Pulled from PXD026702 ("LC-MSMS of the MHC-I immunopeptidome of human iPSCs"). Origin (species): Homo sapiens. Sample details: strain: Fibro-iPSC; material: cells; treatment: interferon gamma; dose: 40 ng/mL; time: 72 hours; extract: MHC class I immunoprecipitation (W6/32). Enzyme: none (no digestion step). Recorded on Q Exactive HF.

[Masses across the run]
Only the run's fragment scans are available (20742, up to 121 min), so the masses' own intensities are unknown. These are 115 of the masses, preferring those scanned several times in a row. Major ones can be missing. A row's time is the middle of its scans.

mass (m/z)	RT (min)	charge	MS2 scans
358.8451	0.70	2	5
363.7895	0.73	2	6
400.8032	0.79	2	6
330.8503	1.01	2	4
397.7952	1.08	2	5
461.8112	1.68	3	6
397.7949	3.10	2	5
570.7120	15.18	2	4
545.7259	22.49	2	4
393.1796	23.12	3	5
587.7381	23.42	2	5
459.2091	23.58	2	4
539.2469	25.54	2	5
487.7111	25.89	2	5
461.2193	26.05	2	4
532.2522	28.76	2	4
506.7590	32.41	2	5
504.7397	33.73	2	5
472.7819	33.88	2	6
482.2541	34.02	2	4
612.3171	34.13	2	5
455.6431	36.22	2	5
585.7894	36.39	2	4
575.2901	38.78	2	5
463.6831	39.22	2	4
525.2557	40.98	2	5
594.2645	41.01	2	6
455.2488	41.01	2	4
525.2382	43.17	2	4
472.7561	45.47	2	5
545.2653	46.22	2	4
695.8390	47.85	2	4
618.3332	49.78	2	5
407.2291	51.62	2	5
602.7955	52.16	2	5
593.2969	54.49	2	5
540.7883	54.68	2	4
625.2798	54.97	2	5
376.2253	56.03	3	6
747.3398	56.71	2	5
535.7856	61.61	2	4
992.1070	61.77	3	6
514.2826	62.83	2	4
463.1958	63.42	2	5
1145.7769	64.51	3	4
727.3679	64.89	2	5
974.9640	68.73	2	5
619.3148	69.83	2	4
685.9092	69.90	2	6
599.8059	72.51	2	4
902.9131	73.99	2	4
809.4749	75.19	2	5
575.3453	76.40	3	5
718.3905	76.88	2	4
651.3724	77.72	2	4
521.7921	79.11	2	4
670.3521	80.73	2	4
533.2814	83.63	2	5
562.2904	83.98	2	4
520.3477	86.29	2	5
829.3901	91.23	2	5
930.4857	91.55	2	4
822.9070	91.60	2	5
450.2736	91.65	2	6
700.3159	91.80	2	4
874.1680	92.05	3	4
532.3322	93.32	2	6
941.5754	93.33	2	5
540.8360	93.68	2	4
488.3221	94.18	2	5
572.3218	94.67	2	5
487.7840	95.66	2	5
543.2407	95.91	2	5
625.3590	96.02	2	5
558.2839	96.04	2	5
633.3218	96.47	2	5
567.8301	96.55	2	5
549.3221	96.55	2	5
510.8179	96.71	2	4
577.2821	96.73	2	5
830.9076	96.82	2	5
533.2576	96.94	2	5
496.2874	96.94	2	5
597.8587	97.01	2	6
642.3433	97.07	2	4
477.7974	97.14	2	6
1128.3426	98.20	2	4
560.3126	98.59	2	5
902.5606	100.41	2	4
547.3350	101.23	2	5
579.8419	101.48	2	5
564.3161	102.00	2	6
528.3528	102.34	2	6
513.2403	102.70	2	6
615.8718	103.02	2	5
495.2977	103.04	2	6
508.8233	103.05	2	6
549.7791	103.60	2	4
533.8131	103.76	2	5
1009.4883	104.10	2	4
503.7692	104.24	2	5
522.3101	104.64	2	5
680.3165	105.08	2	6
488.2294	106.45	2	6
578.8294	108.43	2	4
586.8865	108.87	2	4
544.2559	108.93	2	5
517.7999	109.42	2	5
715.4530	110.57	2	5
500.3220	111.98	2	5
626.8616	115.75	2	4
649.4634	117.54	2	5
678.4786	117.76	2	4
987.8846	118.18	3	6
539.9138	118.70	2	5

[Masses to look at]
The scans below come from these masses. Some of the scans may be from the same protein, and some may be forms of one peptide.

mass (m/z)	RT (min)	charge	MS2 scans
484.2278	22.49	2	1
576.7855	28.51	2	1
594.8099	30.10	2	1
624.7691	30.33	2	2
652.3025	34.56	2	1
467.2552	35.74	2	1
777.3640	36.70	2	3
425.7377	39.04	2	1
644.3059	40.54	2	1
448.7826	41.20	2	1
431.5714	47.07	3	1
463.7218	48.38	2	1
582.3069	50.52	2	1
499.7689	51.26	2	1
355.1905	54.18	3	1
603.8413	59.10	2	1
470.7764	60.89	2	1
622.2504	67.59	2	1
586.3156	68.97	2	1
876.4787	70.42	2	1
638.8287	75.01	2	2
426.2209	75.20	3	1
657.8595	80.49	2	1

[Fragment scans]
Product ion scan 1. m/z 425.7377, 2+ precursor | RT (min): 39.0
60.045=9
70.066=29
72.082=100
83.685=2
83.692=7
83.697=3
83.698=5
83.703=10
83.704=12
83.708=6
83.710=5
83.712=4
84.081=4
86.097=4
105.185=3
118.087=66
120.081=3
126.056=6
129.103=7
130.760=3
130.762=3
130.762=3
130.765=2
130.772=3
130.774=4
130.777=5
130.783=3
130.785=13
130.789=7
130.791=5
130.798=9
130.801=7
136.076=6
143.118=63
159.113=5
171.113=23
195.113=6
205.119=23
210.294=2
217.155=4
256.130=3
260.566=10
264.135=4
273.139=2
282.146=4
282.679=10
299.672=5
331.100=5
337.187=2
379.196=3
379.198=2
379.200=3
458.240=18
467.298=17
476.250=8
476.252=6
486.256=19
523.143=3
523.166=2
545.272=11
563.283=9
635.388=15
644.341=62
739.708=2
Shortlist:
* AVPPPPSSV [75%]
* AVAFSVASV [20%]
The evidence is split between these peptides.
Identified fragments (top candidate): 60.045 imm S, 70.066 imm P, 72.082 imm V, 118.087 y(1), 143.118 a(2), 171.113 b(2), 195.113 int. PP, 205.119 y(2), 264.135 int. PPS-H2O, 282.146 int. PPS, 379.198 int. PPPS, 476.250 int. PPPPS, 486.256 y(5), 563.283 int. PPPPSS

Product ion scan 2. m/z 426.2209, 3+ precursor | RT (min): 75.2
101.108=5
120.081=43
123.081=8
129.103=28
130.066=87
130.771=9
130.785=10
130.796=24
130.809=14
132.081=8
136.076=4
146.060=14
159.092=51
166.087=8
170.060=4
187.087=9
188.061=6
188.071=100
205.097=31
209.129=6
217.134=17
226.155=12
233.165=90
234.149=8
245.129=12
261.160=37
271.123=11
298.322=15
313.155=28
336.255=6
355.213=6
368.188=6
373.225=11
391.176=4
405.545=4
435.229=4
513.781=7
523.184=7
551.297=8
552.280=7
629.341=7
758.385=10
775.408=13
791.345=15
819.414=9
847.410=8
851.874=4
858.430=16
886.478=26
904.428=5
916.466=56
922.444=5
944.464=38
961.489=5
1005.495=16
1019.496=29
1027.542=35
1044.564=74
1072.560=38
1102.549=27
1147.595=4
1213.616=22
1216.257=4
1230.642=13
Shortlist:
* KPFIDREWW [99%]
Identified fragments: 101.108 a(1), 120.081 imm F, 159.092 imm W, 187.087 y(1)-H2O, 205.097 y(1), 209.129 b(2)-NH3, 226.155 b(2), 355.213 b(3)-H2O, 373.225 b(3), 391.176 y(2), 435.229 b(7)-NH3++, 629.341 int. PFIDR, 758.385 int. PFIDRE, 791.345 y(5), 886.478 b(7), 904.428 y(6), 1044.564 a(8), 1072.560 b(8)

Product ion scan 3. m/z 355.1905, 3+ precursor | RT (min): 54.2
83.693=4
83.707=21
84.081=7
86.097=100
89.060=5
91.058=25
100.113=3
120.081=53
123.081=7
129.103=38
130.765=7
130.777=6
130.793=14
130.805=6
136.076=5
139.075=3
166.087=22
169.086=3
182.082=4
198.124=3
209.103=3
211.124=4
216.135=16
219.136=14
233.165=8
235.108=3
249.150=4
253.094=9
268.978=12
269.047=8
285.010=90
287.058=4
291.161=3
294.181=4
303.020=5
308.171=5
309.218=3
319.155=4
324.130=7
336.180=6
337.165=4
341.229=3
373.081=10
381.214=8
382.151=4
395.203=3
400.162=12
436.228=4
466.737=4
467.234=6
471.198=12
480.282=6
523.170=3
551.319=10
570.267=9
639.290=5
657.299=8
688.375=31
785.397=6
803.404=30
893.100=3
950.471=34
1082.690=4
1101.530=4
Shortlist:
* LFDHAVSKF [99%]
Identified fragments: 84.081 imm K-NH3, 86.097 imm L/I, 120.081 imm F, 166.087 y(1), 198.124 int. SK-H2O, 209.103 int. HA, 216.135 int. SK, 233.165 a(2), 253.094 int. DH, 294.181 y(2), 308.171 int. HAV, 324.130 int. DHA, 336.180 y(6)-NH3++, 381.214 y(3), 395.203 int. HAVS, 400.162 int. FDH, 466.737 y(8)-H2O++, 471.198 int. FDHA, 480.282 y(4), 551.319 y(5), 688.375 y(6), 785.397 y(7)-H2O, 803.404 y(7), 950.471 y(8)

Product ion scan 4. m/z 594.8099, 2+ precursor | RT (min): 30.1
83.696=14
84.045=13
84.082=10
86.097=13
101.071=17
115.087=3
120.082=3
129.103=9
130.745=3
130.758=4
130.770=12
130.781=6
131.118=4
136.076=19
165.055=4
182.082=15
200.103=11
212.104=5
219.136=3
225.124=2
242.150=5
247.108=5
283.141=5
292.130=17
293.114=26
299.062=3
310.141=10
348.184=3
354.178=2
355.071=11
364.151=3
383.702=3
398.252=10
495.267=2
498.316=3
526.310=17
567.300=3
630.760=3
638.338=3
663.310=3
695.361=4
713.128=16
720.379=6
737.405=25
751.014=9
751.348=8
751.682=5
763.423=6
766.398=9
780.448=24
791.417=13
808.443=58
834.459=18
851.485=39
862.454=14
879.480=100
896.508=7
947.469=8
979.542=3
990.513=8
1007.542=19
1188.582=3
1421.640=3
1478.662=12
Shortlist:
* LQRQPNAAQY [99%]
Identified fragments: 84.045 imm Q-NH3, 86.097 imm L/I, 101.071 imm Q, 136.076 imm Y, 182.082 y(1), 200.103 int. AQ, 212.104 int. PN, 225.124 b(2)-NH3, 242.150 b(2), 283.141 int. PNA, 292.130 y(2)-H2O, 293.114 y(2)-NH3, 310.141 y(2), 354.178 int. PNAA, 364.151 y(3)-NH3, 398.252 b(3), 495.267 b(9)-H2O++, 498.316 a(4), 526.310 b(4), 663.310 y(6), 720.379 b(6)-NH3, 737.405 b(6), 780.448 a(7), 791.417 b(7)-NH3, 808.443 b(7), 851.485 a(8), 862.454 b(8)-NH3, 879.480 b(8), 947.469 y(8), 979.542 a(9), 990.513 b(9)-NH3, 1007.542 b(9)

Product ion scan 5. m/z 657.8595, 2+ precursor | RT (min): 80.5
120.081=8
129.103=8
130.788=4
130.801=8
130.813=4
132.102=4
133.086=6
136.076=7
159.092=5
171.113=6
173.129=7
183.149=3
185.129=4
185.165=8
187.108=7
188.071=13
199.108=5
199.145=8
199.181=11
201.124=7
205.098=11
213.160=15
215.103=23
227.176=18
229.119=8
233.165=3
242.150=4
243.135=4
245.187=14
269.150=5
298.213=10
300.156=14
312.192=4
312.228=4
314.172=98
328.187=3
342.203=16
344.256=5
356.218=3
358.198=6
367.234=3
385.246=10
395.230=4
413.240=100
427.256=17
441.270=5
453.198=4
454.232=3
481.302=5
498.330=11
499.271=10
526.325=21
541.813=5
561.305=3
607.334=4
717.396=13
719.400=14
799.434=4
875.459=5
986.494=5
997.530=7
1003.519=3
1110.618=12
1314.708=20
Shortlist:
* TPIQNSLKDLW [90%]
Identified fragments: 159.092 imm W, 171.113 a(2), 199.108 b(2), 205.098 y(1), 312.192 b(3), 499.271 b(9)++, 561.305 y(4), 607.334 y(10)++, 875.459 y(7), 986.494 y(8)-NH3, 997.530 b(9), 1003.519 y(8), 1110.618 b(10), 1314.708 parent

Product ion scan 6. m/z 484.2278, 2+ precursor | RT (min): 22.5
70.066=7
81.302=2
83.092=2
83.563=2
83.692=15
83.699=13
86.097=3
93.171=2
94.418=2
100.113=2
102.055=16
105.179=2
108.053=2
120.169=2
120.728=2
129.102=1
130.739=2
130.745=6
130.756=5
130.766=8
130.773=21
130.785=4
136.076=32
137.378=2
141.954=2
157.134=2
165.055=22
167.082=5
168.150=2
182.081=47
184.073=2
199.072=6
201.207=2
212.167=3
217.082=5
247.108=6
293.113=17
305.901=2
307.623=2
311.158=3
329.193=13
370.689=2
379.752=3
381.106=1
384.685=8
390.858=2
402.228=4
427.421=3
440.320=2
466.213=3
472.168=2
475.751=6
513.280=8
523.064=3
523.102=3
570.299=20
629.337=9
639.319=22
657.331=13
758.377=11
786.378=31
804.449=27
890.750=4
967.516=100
Shortlist:
* RTAPSGSEY [99%]
Identified fragments: 70.066 imm P, 102.055 imm E, 136.076 imm Y, 182.081 y(1), 293.113 y(2)-H2O, 329.193 b(3), 384.685 b(8)-H2O++, 513.280 b(5), 570.299 b(6), 629.337 a(7), 639.319 b(7)-H2O, 657.331 b(7), 758.377 a(8), 786.378 b(8)

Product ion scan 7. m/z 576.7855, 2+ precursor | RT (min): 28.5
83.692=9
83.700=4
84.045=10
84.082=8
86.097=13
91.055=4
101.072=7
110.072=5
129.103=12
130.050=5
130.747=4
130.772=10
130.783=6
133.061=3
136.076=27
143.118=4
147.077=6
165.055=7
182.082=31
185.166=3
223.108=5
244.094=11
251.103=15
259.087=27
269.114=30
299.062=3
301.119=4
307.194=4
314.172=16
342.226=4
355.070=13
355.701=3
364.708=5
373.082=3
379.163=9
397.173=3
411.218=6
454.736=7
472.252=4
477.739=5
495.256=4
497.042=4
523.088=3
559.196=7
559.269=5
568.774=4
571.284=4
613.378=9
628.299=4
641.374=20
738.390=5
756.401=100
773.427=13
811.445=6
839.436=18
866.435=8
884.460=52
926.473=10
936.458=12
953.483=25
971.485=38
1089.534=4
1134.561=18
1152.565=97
Shortlist:
* GKREGIDQSY [99%]
Identified fragments: 84.045 imm E-H2O, 84.082 imm K-NH3, 86.097 imm L/I, 101.072 imm Q, 136.076 imm Y, 182.082 y(1), 244.094 int. DQ, 251.103 y(2)-H2O, 269.114 y(2), 342.226 b(3), 379.163 y(3)-H2O, 397.173 y(3), 477.739 b(9)-NH3++, 613.378 a(6), 641.374 b(6), 738.390 b(7)-H2O, 756.401 b(7), 884.460 b(8), 953.483 b(9)-H2O, 971.485 b(9), 1152.565 parent

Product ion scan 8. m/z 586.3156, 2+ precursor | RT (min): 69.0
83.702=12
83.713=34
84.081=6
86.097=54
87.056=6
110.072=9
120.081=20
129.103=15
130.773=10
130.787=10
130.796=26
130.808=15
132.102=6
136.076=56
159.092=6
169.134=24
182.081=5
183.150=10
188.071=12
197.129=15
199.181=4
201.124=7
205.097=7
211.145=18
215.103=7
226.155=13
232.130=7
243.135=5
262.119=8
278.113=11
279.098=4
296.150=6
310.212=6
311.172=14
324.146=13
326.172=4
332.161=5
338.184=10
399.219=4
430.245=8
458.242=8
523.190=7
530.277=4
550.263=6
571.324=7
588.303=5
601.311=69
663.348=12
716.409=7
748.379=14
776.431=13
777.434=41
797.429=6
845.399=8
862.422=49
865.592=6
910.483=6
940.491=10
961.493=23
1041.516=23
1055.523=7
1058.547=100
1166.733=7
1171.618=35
Shortlist:
* IPVNFPKNGW [99%]
Identified fragments: 84.081 imm K-NH3, 86.097 imm L/I, 87.056 imm N, 120.081 imm F, 159.092 imm W, 169.134 int. PV-CO, 183.150 a(2), 197.129 int. PV, 205.097 y(1), 211.145 b(2), 226.155 int. PK, 262.119 y(2), 310.212 b(3), 311.172 int. PVN, 458.242 int. PVNF, 571.324 b(5), 601.311 y(5), 748.379 y(6), 845.399 y(7)-NH3, 862.422 y(7), 961.493 y(8), 1041.516 y(9)-NH3, 1058.547 y(9)
Likely co-fragmented peptide: SLHPDLIYNV, charge 2, m/z 585.81; its peaks: 201.124 b(2), 232.130 y(2), 338.184 b(3), 550.263 b(5), 663.348 b(6), 776.431 b(7)

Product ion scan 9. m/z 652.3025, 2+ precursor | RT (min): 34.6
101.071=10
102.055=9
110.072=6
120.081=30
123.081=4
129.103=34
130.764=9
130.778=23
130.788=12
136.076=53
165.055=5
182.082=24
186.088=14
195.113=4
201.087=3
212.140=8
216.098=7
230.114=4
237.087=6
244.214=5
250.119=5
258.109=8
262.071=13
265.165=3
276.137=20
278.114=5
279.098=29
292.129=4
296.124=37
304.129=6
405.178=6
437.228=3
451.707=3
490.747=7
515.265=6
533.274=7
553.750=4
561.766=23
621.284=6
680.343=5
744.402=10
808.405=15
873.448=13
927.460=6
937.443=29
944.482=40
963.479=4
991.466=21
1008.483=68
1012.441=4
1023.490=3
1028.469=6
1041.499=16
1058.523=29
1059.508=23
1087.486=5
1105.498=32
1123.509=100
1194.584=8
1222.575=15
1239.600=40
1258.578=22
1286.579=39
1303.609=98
Shortlist:
* KM(+15.99)KEFQEANY [99%]
Identified fragments: 101.071 imm Q, 102.055 imm E, 120.081 imm F, 136.076 imm Y, 182.082 y(1), 212.140 b(2)-CH4SO, 276.137 b(2), 278.114 y(2)-H2O, 279.098 y(2)-NH3, 296.124 y(2), 405.178 int. M(+15.99)KE, 515.265 b(4)-H2O, 533.274 b(4), 561.766 b(9)++, 680.343 b(5), 744.402 b(6)-CH4SO, 808.405 b(6), 873.448 b(7)-CH4SO, 937.443 b(7), 944.482 b(8)-CH4SO, 1008.483 b(8), 1028.469 y(8), 1058.523 b(9)-CH4SO, 1105.498 b(9)-NH3

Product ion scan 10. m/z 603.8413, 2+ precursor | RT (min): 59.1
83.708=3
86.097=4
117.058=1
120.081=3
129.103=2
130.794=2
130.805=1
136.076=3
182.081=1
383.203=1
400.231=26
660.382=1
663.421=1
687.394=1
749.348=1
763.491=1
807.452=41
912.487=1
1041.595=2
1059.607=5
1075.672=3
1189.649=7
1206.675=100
Shortlist:
* RKDPRQIFF [90%]
Identified fragments: 86.097 imm L/I, 120.081 imm F, 383.203 b(3)-NH3, 400.231 b(3), 807.452 y(6), 1041.595 b(8), 1206.675 parent

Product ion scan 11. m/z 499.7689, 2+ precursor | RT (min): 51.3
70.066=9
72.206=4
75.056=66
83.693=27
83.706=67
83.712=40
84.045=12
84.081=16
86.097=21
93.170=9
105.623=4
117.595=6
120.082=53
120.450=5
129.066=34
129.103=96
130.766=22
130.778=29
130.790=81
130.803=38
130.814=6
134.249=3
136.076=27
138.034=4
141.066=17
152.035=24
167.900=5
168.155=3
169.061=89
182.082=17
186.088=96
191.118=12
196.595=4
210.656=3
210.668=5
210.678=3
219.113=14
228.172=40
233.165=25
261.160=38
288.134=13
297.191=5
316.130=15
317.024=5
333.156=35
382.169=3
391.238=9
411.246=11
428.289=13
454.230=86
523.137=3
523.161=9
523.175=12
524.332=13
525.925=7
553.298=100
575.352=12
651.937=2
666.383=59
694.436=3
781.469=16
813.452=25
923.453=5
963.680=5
Shortlist:
* GQFLVKSGY [99%]
Identified fragments: 84.045 imm Q-NH3, 84.081 imm K-NH3, 86.097 imm L/I, 120.082 imm F, 136.076 imm Y, 169.061 b(2)-NH3, 182.082 y(1), 186.088 b(2), 228.172 int. VK, 233.165 int. FL-CO, 261.160 int. FL, 316.130 b(3)-NH3, 333.156 b(3), 428.289 int. LVKS, 454.230 y(4), 553.298 y(5), 666.383 y(6), 813.452 y(7)
Likely co-fragmented peptide: FASGLIHRV, charge 2, m/z 500.29; its peaks: 219.113 b(2), 411.246 y(3), 524.332 y(4), 694.436 y(6), 781.469 y(7)

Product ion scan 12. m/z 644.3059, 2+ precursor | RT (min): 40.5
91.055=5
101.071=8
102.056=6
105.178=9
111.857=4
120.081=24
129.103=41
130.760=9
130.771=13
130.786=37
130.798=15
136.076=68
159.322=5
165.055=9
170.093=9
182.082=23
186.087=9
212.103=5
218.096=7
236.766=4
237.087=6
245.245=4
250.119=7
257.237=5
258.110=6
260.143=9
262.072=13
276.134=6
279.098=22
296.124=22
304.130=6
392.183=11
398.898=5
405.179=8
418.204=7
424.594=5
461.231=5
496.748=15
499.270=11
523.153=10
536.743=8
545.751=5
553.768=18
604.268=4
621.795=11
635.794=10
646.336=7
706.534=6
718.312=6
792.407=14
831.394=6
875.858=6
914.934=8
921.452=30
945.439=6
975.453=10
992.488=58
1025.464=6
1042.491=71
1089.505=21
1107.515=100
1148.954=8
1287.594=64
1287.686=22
Relative to scan 9, this peptide measures about 15.99 Da lighter. Shared peaks include that scan's y(1) and y(2). Moved by the same mass, divided by the ion's charge: that scan's b(2) to 260.143, b(6) to 792.407, b(7) to 921.452, b(8) to 992.488, b(9)++ to 553.768.
Shortlist:
* KMKEFQEANY [99%]
Identified fragments: 101.071 imm Q, 102.056 imm E, 120.081 imm F, 136.076 imm Y, 182.082 y(1), 260.143 b(2), 279.098 y(2)-NH3, 296.124 y(2), 405.179 int. EFQ, 461.231 b(7)++, 496.748 b(8)++, 499.270 b(4)-H2O, 553.768 b(9)++, 635.794 parent-NH3++, 646.336 b(5)-H2O, 792.407 b(6), 921.452 b(7), 975.453 b(8)-NH3, 992.488 b(8), 1089.505 b(9)-NH3

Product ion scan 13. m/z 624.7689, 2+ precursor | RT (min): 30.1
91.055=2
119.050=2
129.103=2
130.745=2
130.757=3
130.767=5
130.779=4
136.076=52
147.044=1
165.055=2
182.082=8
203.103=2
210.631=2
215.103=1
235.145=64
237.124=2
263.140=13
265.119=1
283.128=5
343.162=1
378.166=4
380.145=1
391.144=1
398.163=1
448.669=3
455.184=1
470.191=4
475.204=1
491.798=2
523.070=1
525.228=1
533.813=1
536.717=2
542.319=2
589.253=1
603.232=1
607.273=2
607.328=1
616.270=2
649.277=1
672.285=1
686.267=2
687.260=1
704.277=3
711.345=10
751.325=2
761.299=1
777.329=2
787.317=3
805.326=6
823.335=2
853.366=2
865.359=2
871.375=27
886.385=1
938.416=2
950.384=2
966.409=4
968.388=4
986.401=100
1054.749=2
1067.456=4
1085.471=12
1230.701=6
Shortlist:
* YVDC(+57.02)GRNTTY [99%]
Identified fragments: 136.076 imm Y, 182.082 y(1), 203.103 int. TT, 215.103 int. VD, 235.145 a(2), 263.140 b(2), 265.119 y(2)-H2O, 283.128 y(2), 378.166 b(3), 525.228 b(9)-H2O++, 711.345 y(6), 751.325 b(6), 853.366 y(7)-H2O, 865.359 b(7), 871.375 y(7), 938.416 a(8), 966.409 b(8), 968.388 y(8)-H2O, 986.401 y(8), 1067.456 b(9), 1085.471 y(9)

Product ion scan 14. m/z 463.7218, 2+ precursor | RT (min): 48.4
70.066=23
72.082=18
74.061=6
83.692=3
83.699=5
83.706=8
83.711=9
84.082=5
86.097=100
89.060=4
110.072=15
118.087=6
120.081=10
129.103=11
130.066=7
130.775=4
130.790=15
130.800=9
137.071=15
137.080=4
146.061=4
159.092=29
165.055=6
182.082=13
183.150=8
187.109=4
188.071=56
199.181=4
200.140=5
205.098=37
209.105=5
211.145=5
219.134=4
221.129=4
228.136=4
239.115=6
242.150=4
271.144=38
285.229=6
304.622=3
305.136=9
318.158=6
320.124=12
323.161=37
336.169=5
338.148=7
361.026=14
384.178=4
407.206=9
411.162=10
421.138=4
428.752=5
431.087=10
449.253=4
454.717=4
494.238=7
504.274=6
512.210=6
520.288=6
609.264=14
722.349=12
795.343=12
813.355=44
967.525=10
Shortlist:
* LPTHASDW [90%]
* INEHLDW [5%]
The evidence is split between these peptides.
Identified fragments (top candidate): 70.066 imm P, 74.061 imm T, 86.097 imm L/I, 110.072 imm H, 159.092 imm W, 183.150 a(2), 205.098 y(1), 209.105 int. HA, 211.145 b(2), 239.115 int. TH, 318.158 int. PTH-H2O, 320.124 y(2), 336.169 int. PTH, 407.206 int. PTHA, 411.162 int. HASD, 449.253 b(4), 454.717 parent-H2O++, 494.238 int. PTHAS, 520.288 b(5), 609.264 int. PTHASD, 722.349 b(7), 795.343 y(7)-H2O, 813.355 y(7)

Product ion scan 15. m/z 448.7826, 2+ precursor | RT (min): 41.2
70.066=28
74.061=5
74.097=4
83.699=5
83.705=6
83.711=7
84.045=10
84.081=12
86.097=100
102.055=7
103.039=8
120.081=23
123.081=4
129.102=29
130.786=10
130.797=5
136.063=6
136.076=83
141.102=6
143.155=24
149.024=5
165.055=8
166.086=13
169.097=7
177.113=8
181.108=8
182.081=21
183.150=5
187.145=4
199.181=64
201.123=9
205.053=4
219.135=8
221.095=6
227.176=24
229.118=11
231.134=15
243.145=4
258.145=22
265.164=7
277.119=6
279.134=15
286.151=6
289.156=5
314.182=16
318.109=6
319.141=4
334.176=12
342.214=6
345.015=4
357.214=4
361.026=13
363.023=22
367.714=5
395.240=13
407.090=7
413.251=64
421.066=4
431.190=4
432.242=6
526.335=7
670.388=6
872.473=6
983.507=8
Shortlist: unidentified

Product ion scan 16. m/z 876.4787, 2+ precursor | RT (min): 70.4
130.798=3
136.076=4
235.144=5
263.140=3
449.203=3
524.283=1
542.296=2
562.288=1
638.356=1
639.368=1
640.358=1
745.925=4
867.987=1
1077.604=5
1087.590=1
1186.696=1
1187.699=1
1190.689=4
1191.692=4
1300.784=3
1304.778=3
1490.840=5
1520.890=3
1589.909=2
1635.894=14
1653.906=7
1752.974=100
Shortlist: none found

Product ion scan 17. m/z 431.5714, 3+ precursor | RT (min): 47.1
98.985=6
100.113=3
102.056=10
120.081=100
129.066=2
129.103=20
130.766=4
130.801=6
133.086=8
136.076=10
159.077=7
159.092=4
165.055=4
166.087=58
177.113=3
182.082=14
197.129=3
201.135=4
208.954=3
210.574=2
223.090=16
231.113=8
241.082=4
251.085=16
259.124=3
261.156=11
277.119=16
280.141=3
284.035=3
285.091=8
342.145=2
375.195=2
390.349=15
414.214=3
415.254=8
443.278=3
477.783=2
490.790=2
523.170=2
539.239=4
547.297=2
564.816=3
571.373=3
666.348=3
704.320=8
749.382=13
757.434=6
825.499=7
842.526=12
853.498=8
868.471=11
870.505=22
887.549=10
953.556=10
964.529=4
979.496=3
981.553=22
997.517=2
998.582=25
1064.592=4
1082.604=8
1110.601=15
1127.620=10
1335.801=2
Shortlist:
* KKWKGEIQEF [99%]
Identified fragments: 102.056 imm E, 120.081 imm F, 129.103 b(2)++, 159.092 imm W, 166.087 y(1), 277.119 y(2)-H2O, 443.278 b(3), 490.790 b(8)-H2O++, 571.373 b(4), 757.434 b(6), 853.498 b(7)-NH3, 981.553 b(8)-NH3, 998.582 b(8), 1110.601 b(9)-NH3, 1127.620 b(9)

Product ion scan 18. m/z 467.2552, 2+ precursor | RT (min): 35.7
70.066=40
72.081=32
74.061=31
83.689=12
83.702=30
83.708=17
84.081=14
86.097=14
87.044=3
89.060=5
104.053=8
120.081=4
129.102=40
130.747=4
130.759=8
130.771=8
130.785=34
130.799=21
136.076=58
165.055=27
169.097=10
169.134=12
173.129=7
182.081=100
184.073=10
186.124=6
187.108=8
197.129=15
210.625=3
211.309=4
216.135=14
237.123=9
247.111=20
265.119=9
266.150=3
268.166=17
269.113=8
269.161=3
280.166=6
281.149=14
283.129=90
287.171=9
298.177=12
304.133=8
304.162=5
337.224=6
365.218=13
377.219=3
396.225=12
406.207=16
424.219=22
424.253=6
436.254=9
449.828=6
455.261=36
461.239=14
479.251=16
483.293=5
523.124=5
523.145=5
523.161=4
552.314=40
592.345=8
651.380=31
Shortlist:
* SKAPAPVTY [99%]
Identified fragments: 70.066 imm P, 72.081 imm V, 74.061 imm T, 84.081 imm K-NH3, 136.076 imm Y, 169.097 int. AP, 169.134 int. PV-CO, 182.081 y(1), 197.129 int. PV, 216.135 b(2), 265.119 y(2)-H2O, 266.150 int. PAP, 268.166 int. APV, 269.161 b(3)-H2O, 280.166 int. PVT-H2O, 283.129 y(2), 287.171 b(3), 298.177 int. PVT, 365.218 int. PAPV, 455.261 b(5), 461.239 y(4)-H2O, 479.251 y(4), 552.314 b(6), 651.380 b(7)

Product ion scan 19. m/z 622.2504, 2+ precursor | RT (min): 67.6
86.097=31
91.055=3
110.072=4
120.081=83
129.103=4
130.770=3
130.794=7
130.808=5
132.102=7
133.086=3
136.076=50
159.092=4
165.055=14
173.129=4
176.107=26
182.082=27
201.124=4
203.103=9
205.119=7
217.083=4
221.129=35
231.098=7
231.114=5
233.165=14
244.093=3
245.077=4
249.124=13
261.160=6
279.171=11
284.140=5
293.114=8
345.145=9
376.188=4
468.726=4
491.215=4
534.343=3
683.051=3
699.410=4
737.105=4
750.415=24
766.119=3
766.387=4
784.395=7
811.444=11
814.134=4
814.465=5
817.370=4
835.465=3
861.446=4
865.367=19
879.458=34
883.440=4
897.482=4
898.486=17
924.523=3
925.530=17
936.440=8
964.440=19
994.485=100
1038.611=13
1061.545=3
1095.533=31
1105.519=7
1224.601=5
Shortlist:
* SSENPWMTEY [60%]
Identified fragments: 136.076 imm Y, 159.092 imm W, 182.082 y(1), 293.114 y(2)-H2O

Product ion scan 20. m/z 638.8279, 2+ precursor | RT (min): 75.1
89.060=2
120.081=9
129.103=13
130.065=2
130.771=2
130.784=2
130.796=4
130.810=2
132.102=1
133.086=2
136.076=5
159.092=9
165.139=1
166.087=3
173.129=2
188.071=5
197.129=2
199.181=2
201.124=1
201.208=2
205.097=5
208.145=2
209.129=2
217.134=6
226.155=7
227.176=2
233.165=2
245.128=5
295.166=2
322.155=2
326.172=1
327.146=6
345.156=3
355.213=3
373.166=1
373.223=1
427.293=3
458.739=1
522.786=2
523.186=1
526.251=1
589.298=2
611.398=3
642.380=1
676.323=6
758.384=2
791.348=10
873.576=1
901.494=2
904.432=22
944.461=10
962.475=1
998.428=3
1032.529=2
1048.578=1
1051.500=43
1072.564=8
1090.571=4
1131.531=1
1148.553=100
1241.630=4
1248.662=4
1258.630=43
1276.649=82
The same neutral mass as scan 2, in a different charge state and at about the same time. Shared peaks include that scan's b(2), b(3), b(8), y(1), y(5) and y(6).
Shortlist:
* KPFIDREWW [99%]
Identified fragments: 120.081 imm F, 159.092 imm W, 205.097 y(1), 208.145 b(2)-H2O, 209.129 b(2)-NH3, 217.134 int. PF-CO, 226.155 b(2), 245.128 int. PF, 355.213 b(3)-H2O, 373.166 y(2)-H2O, 373.223 b(3), 526.251 y(7)++, 676.323 y(4), 758.384 int. PFIDRE, 791.348 y(5), 904.432 y(6), 1051.500 y(7), 1072.564 b(8), 1131.531 y(8)-NH3, 1148.553 y(8), 1276.649 parent

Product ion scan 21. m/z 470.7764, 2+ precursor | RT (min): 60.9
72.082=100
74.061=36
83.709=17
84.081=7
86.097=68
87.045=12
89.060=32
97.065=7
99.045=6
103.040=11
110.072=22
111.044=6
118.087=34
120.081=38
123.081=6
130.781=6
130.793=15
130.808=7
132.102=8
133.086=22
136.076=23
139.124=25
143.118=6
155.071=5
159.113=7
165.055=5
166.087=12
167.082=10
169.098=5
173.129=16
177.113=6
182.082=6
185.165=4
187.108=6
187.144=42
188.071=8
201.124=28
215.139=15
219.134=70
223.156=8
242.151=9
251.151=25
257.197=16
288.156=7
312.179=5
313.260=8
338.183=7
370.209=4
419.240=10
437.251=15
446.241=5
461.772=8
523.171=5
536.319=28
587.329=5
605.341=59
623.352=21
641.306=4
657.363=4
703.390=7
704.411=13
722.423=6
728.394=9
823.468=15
Shortlist:
* HLSVVSVTV [99%]
Identified fragments: 72.082 imm V, 74.061 imm T, 86.097 imm L/I, 110.072 imm H, 118.087 y(1), 159.113 int. SV-CO, 169.098 int. SV-H2O, 187.108 int. SV, 201.124 y(2)-H2O, 219.134 y(2), 223.156 a(2), 251.151 b(2), 288.156 int. SVT, 312.179 b(6)++, 338.183 b(3), 419.240 b(4)-H2O, 437.251 b(4), 461.772 parent-H2O++, 536.319 b(5), 605.341 b(6)-H2O, 623.352 b(6), 704.411 b(7)-H2O, 722.423 b(7), 823.468 b(8)

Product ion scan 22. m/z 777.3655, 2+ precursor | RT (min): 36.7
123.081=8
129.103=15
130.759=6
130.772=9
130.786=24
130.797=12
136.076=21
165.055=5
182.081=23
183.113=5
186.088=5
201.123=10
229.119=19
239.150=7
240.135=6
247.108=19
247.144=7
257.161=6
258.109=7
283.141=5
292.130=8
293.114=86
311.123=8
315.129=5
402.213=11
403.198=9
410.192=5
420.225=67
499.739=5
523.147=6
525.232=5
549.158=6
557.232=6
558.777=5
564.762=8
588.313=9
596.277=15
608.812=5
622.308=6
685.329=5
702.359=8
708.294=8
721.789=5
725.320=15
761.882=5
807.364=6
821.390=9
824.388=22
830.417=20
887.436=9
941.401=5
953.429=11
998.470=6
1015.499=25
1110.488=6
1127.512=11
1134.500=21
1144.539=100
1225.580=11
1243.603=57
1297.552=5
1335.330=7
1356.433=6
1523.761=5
Shortlist:
* KQYPANQGQEVEY [99%]
Identified fragments: 136.076 imm Y, 182.081 y(1), 186.088 int. AN, 201.123 int. EV-CO, 229.119 int. EV, 239.150 b(2)-H2O, 240.135 b(2)-NH3, 257.161 b(2), 258.109 int. QE, 283.141 int. PAN, 292.130 int. QY, 293.114 y(2)-H2O, 311.123 y(2), 315.129 int. GQE, 402.213 b(3)-H2O, 403.198 b(3)-NH3, 410.192 y(3), 420.225 b(3), 499.739 b(9)-NH3++, 588.313 b(5), 596.277 int. PANQGQ, 622.308 b(11)++, 685.329 b(6)-NH3, 702.359 b(6), 830.417 b(7), 887.436 b(8), 998.470 b(9)-NH3, 1015.499 b(9), 1127.512 b(10)-NH3, 1134.500 y(10), 1144.539 b(10), 1243.603 b(11)

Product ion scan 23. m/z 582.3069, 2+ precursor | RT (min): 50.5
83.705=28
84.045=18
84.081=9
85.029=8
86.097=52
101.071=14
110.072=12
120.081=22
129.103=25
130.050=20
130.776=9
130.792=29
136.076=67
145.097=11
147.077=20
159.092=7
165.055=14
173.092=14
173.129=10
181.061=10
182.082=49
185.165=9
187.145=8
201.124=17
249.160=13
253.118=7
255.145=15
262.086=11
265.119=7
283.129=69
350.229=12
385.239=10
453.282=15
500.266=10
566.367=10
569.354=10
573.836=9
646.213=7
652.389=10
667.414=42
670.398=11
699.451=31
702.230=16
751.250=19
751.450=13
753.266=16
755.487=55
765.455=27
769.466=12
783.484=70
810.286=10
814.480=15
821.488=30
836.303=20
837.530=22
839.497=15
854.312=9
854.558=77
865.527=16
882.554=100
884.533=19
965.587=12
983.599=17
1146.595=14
Shortlist: no reliable match

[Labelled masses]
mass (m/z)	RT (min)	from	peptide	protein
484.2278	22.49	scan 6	RTAPSGSEY	PLRG1
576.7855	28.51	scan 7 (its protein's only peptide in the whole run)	GKREGIDQSY	FBXO21 (rests on one peptide)
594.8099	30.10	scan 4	LQRQPNAAQY	PHC1
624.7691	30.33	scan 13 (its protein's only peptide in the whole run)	YVDC(+57.02)GRNTTY	TMEM106B (rests on one peptide)
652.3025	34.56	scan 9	KM(+15.99)KEFQEANY	PHC1
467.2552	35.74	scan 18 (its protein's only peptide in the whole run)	SKAPAPVTY	AP5M1 (rests on one peptide)
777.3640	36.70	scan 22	KQYPANQGQEVEY	PLRG1
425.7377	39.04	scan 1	AVPPPPSSV (uncertain)	IGF2BP1, if the peptide is right
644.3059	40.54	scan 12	KMKEFQEANY	PHC1
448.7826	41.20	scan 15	unknown	-
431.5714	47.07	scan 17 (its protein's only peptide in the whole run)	KKWKGEIQEF	RND3 (rests on one peptide)
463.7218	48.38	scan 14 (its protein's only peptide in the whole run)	LPTHASDW	EMC4 (rests on one peptide)
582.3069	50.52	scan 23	unknown	-
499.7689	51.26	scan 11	GQFLVKSGY	IGF2BP1
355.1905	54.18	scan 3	LFDHAVSKF	ACSL4
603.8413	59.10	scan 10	RKDPRQIFF	MRPL15
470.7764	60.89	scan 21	HLSVVSVTV	FAM135A
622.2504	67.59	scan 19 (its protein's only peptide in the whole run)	SSENPWMTEY (uncertain)	CCSAP, if the peptide is right (rests on one peptide)
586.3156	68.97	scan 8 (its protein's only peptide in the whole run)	IPVNFPKNGW	GALC (rests on one peptide)
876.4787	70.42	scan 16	unknown	-
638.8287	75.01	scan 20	KPFIDREWW	HLTF
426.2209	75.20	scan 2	KPFIDREWW	HLTF
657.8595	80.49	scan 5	TPIQNSLKDLW	HLTF

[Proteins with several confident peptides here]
- Scans 2, 5 and 20: 2 peptides of Helicase-like transcription factor (HLTF, Q14527). These scans cover residues 587-597 and 606-614 of its 1009 residues.
- Scans 4, 9 and 12: 2 peptides of Polyhomeotic-like protein 1 (PHC1, P78364). These scans cover residues 43-52 and 841-850 of its 1004 residues.
- Scans 6 and 22: 2 peptides of Pleiotropic regulator 1 (PLRG1, O43660). These scans cover residues 80-92 and 140-148 of its 514 residues.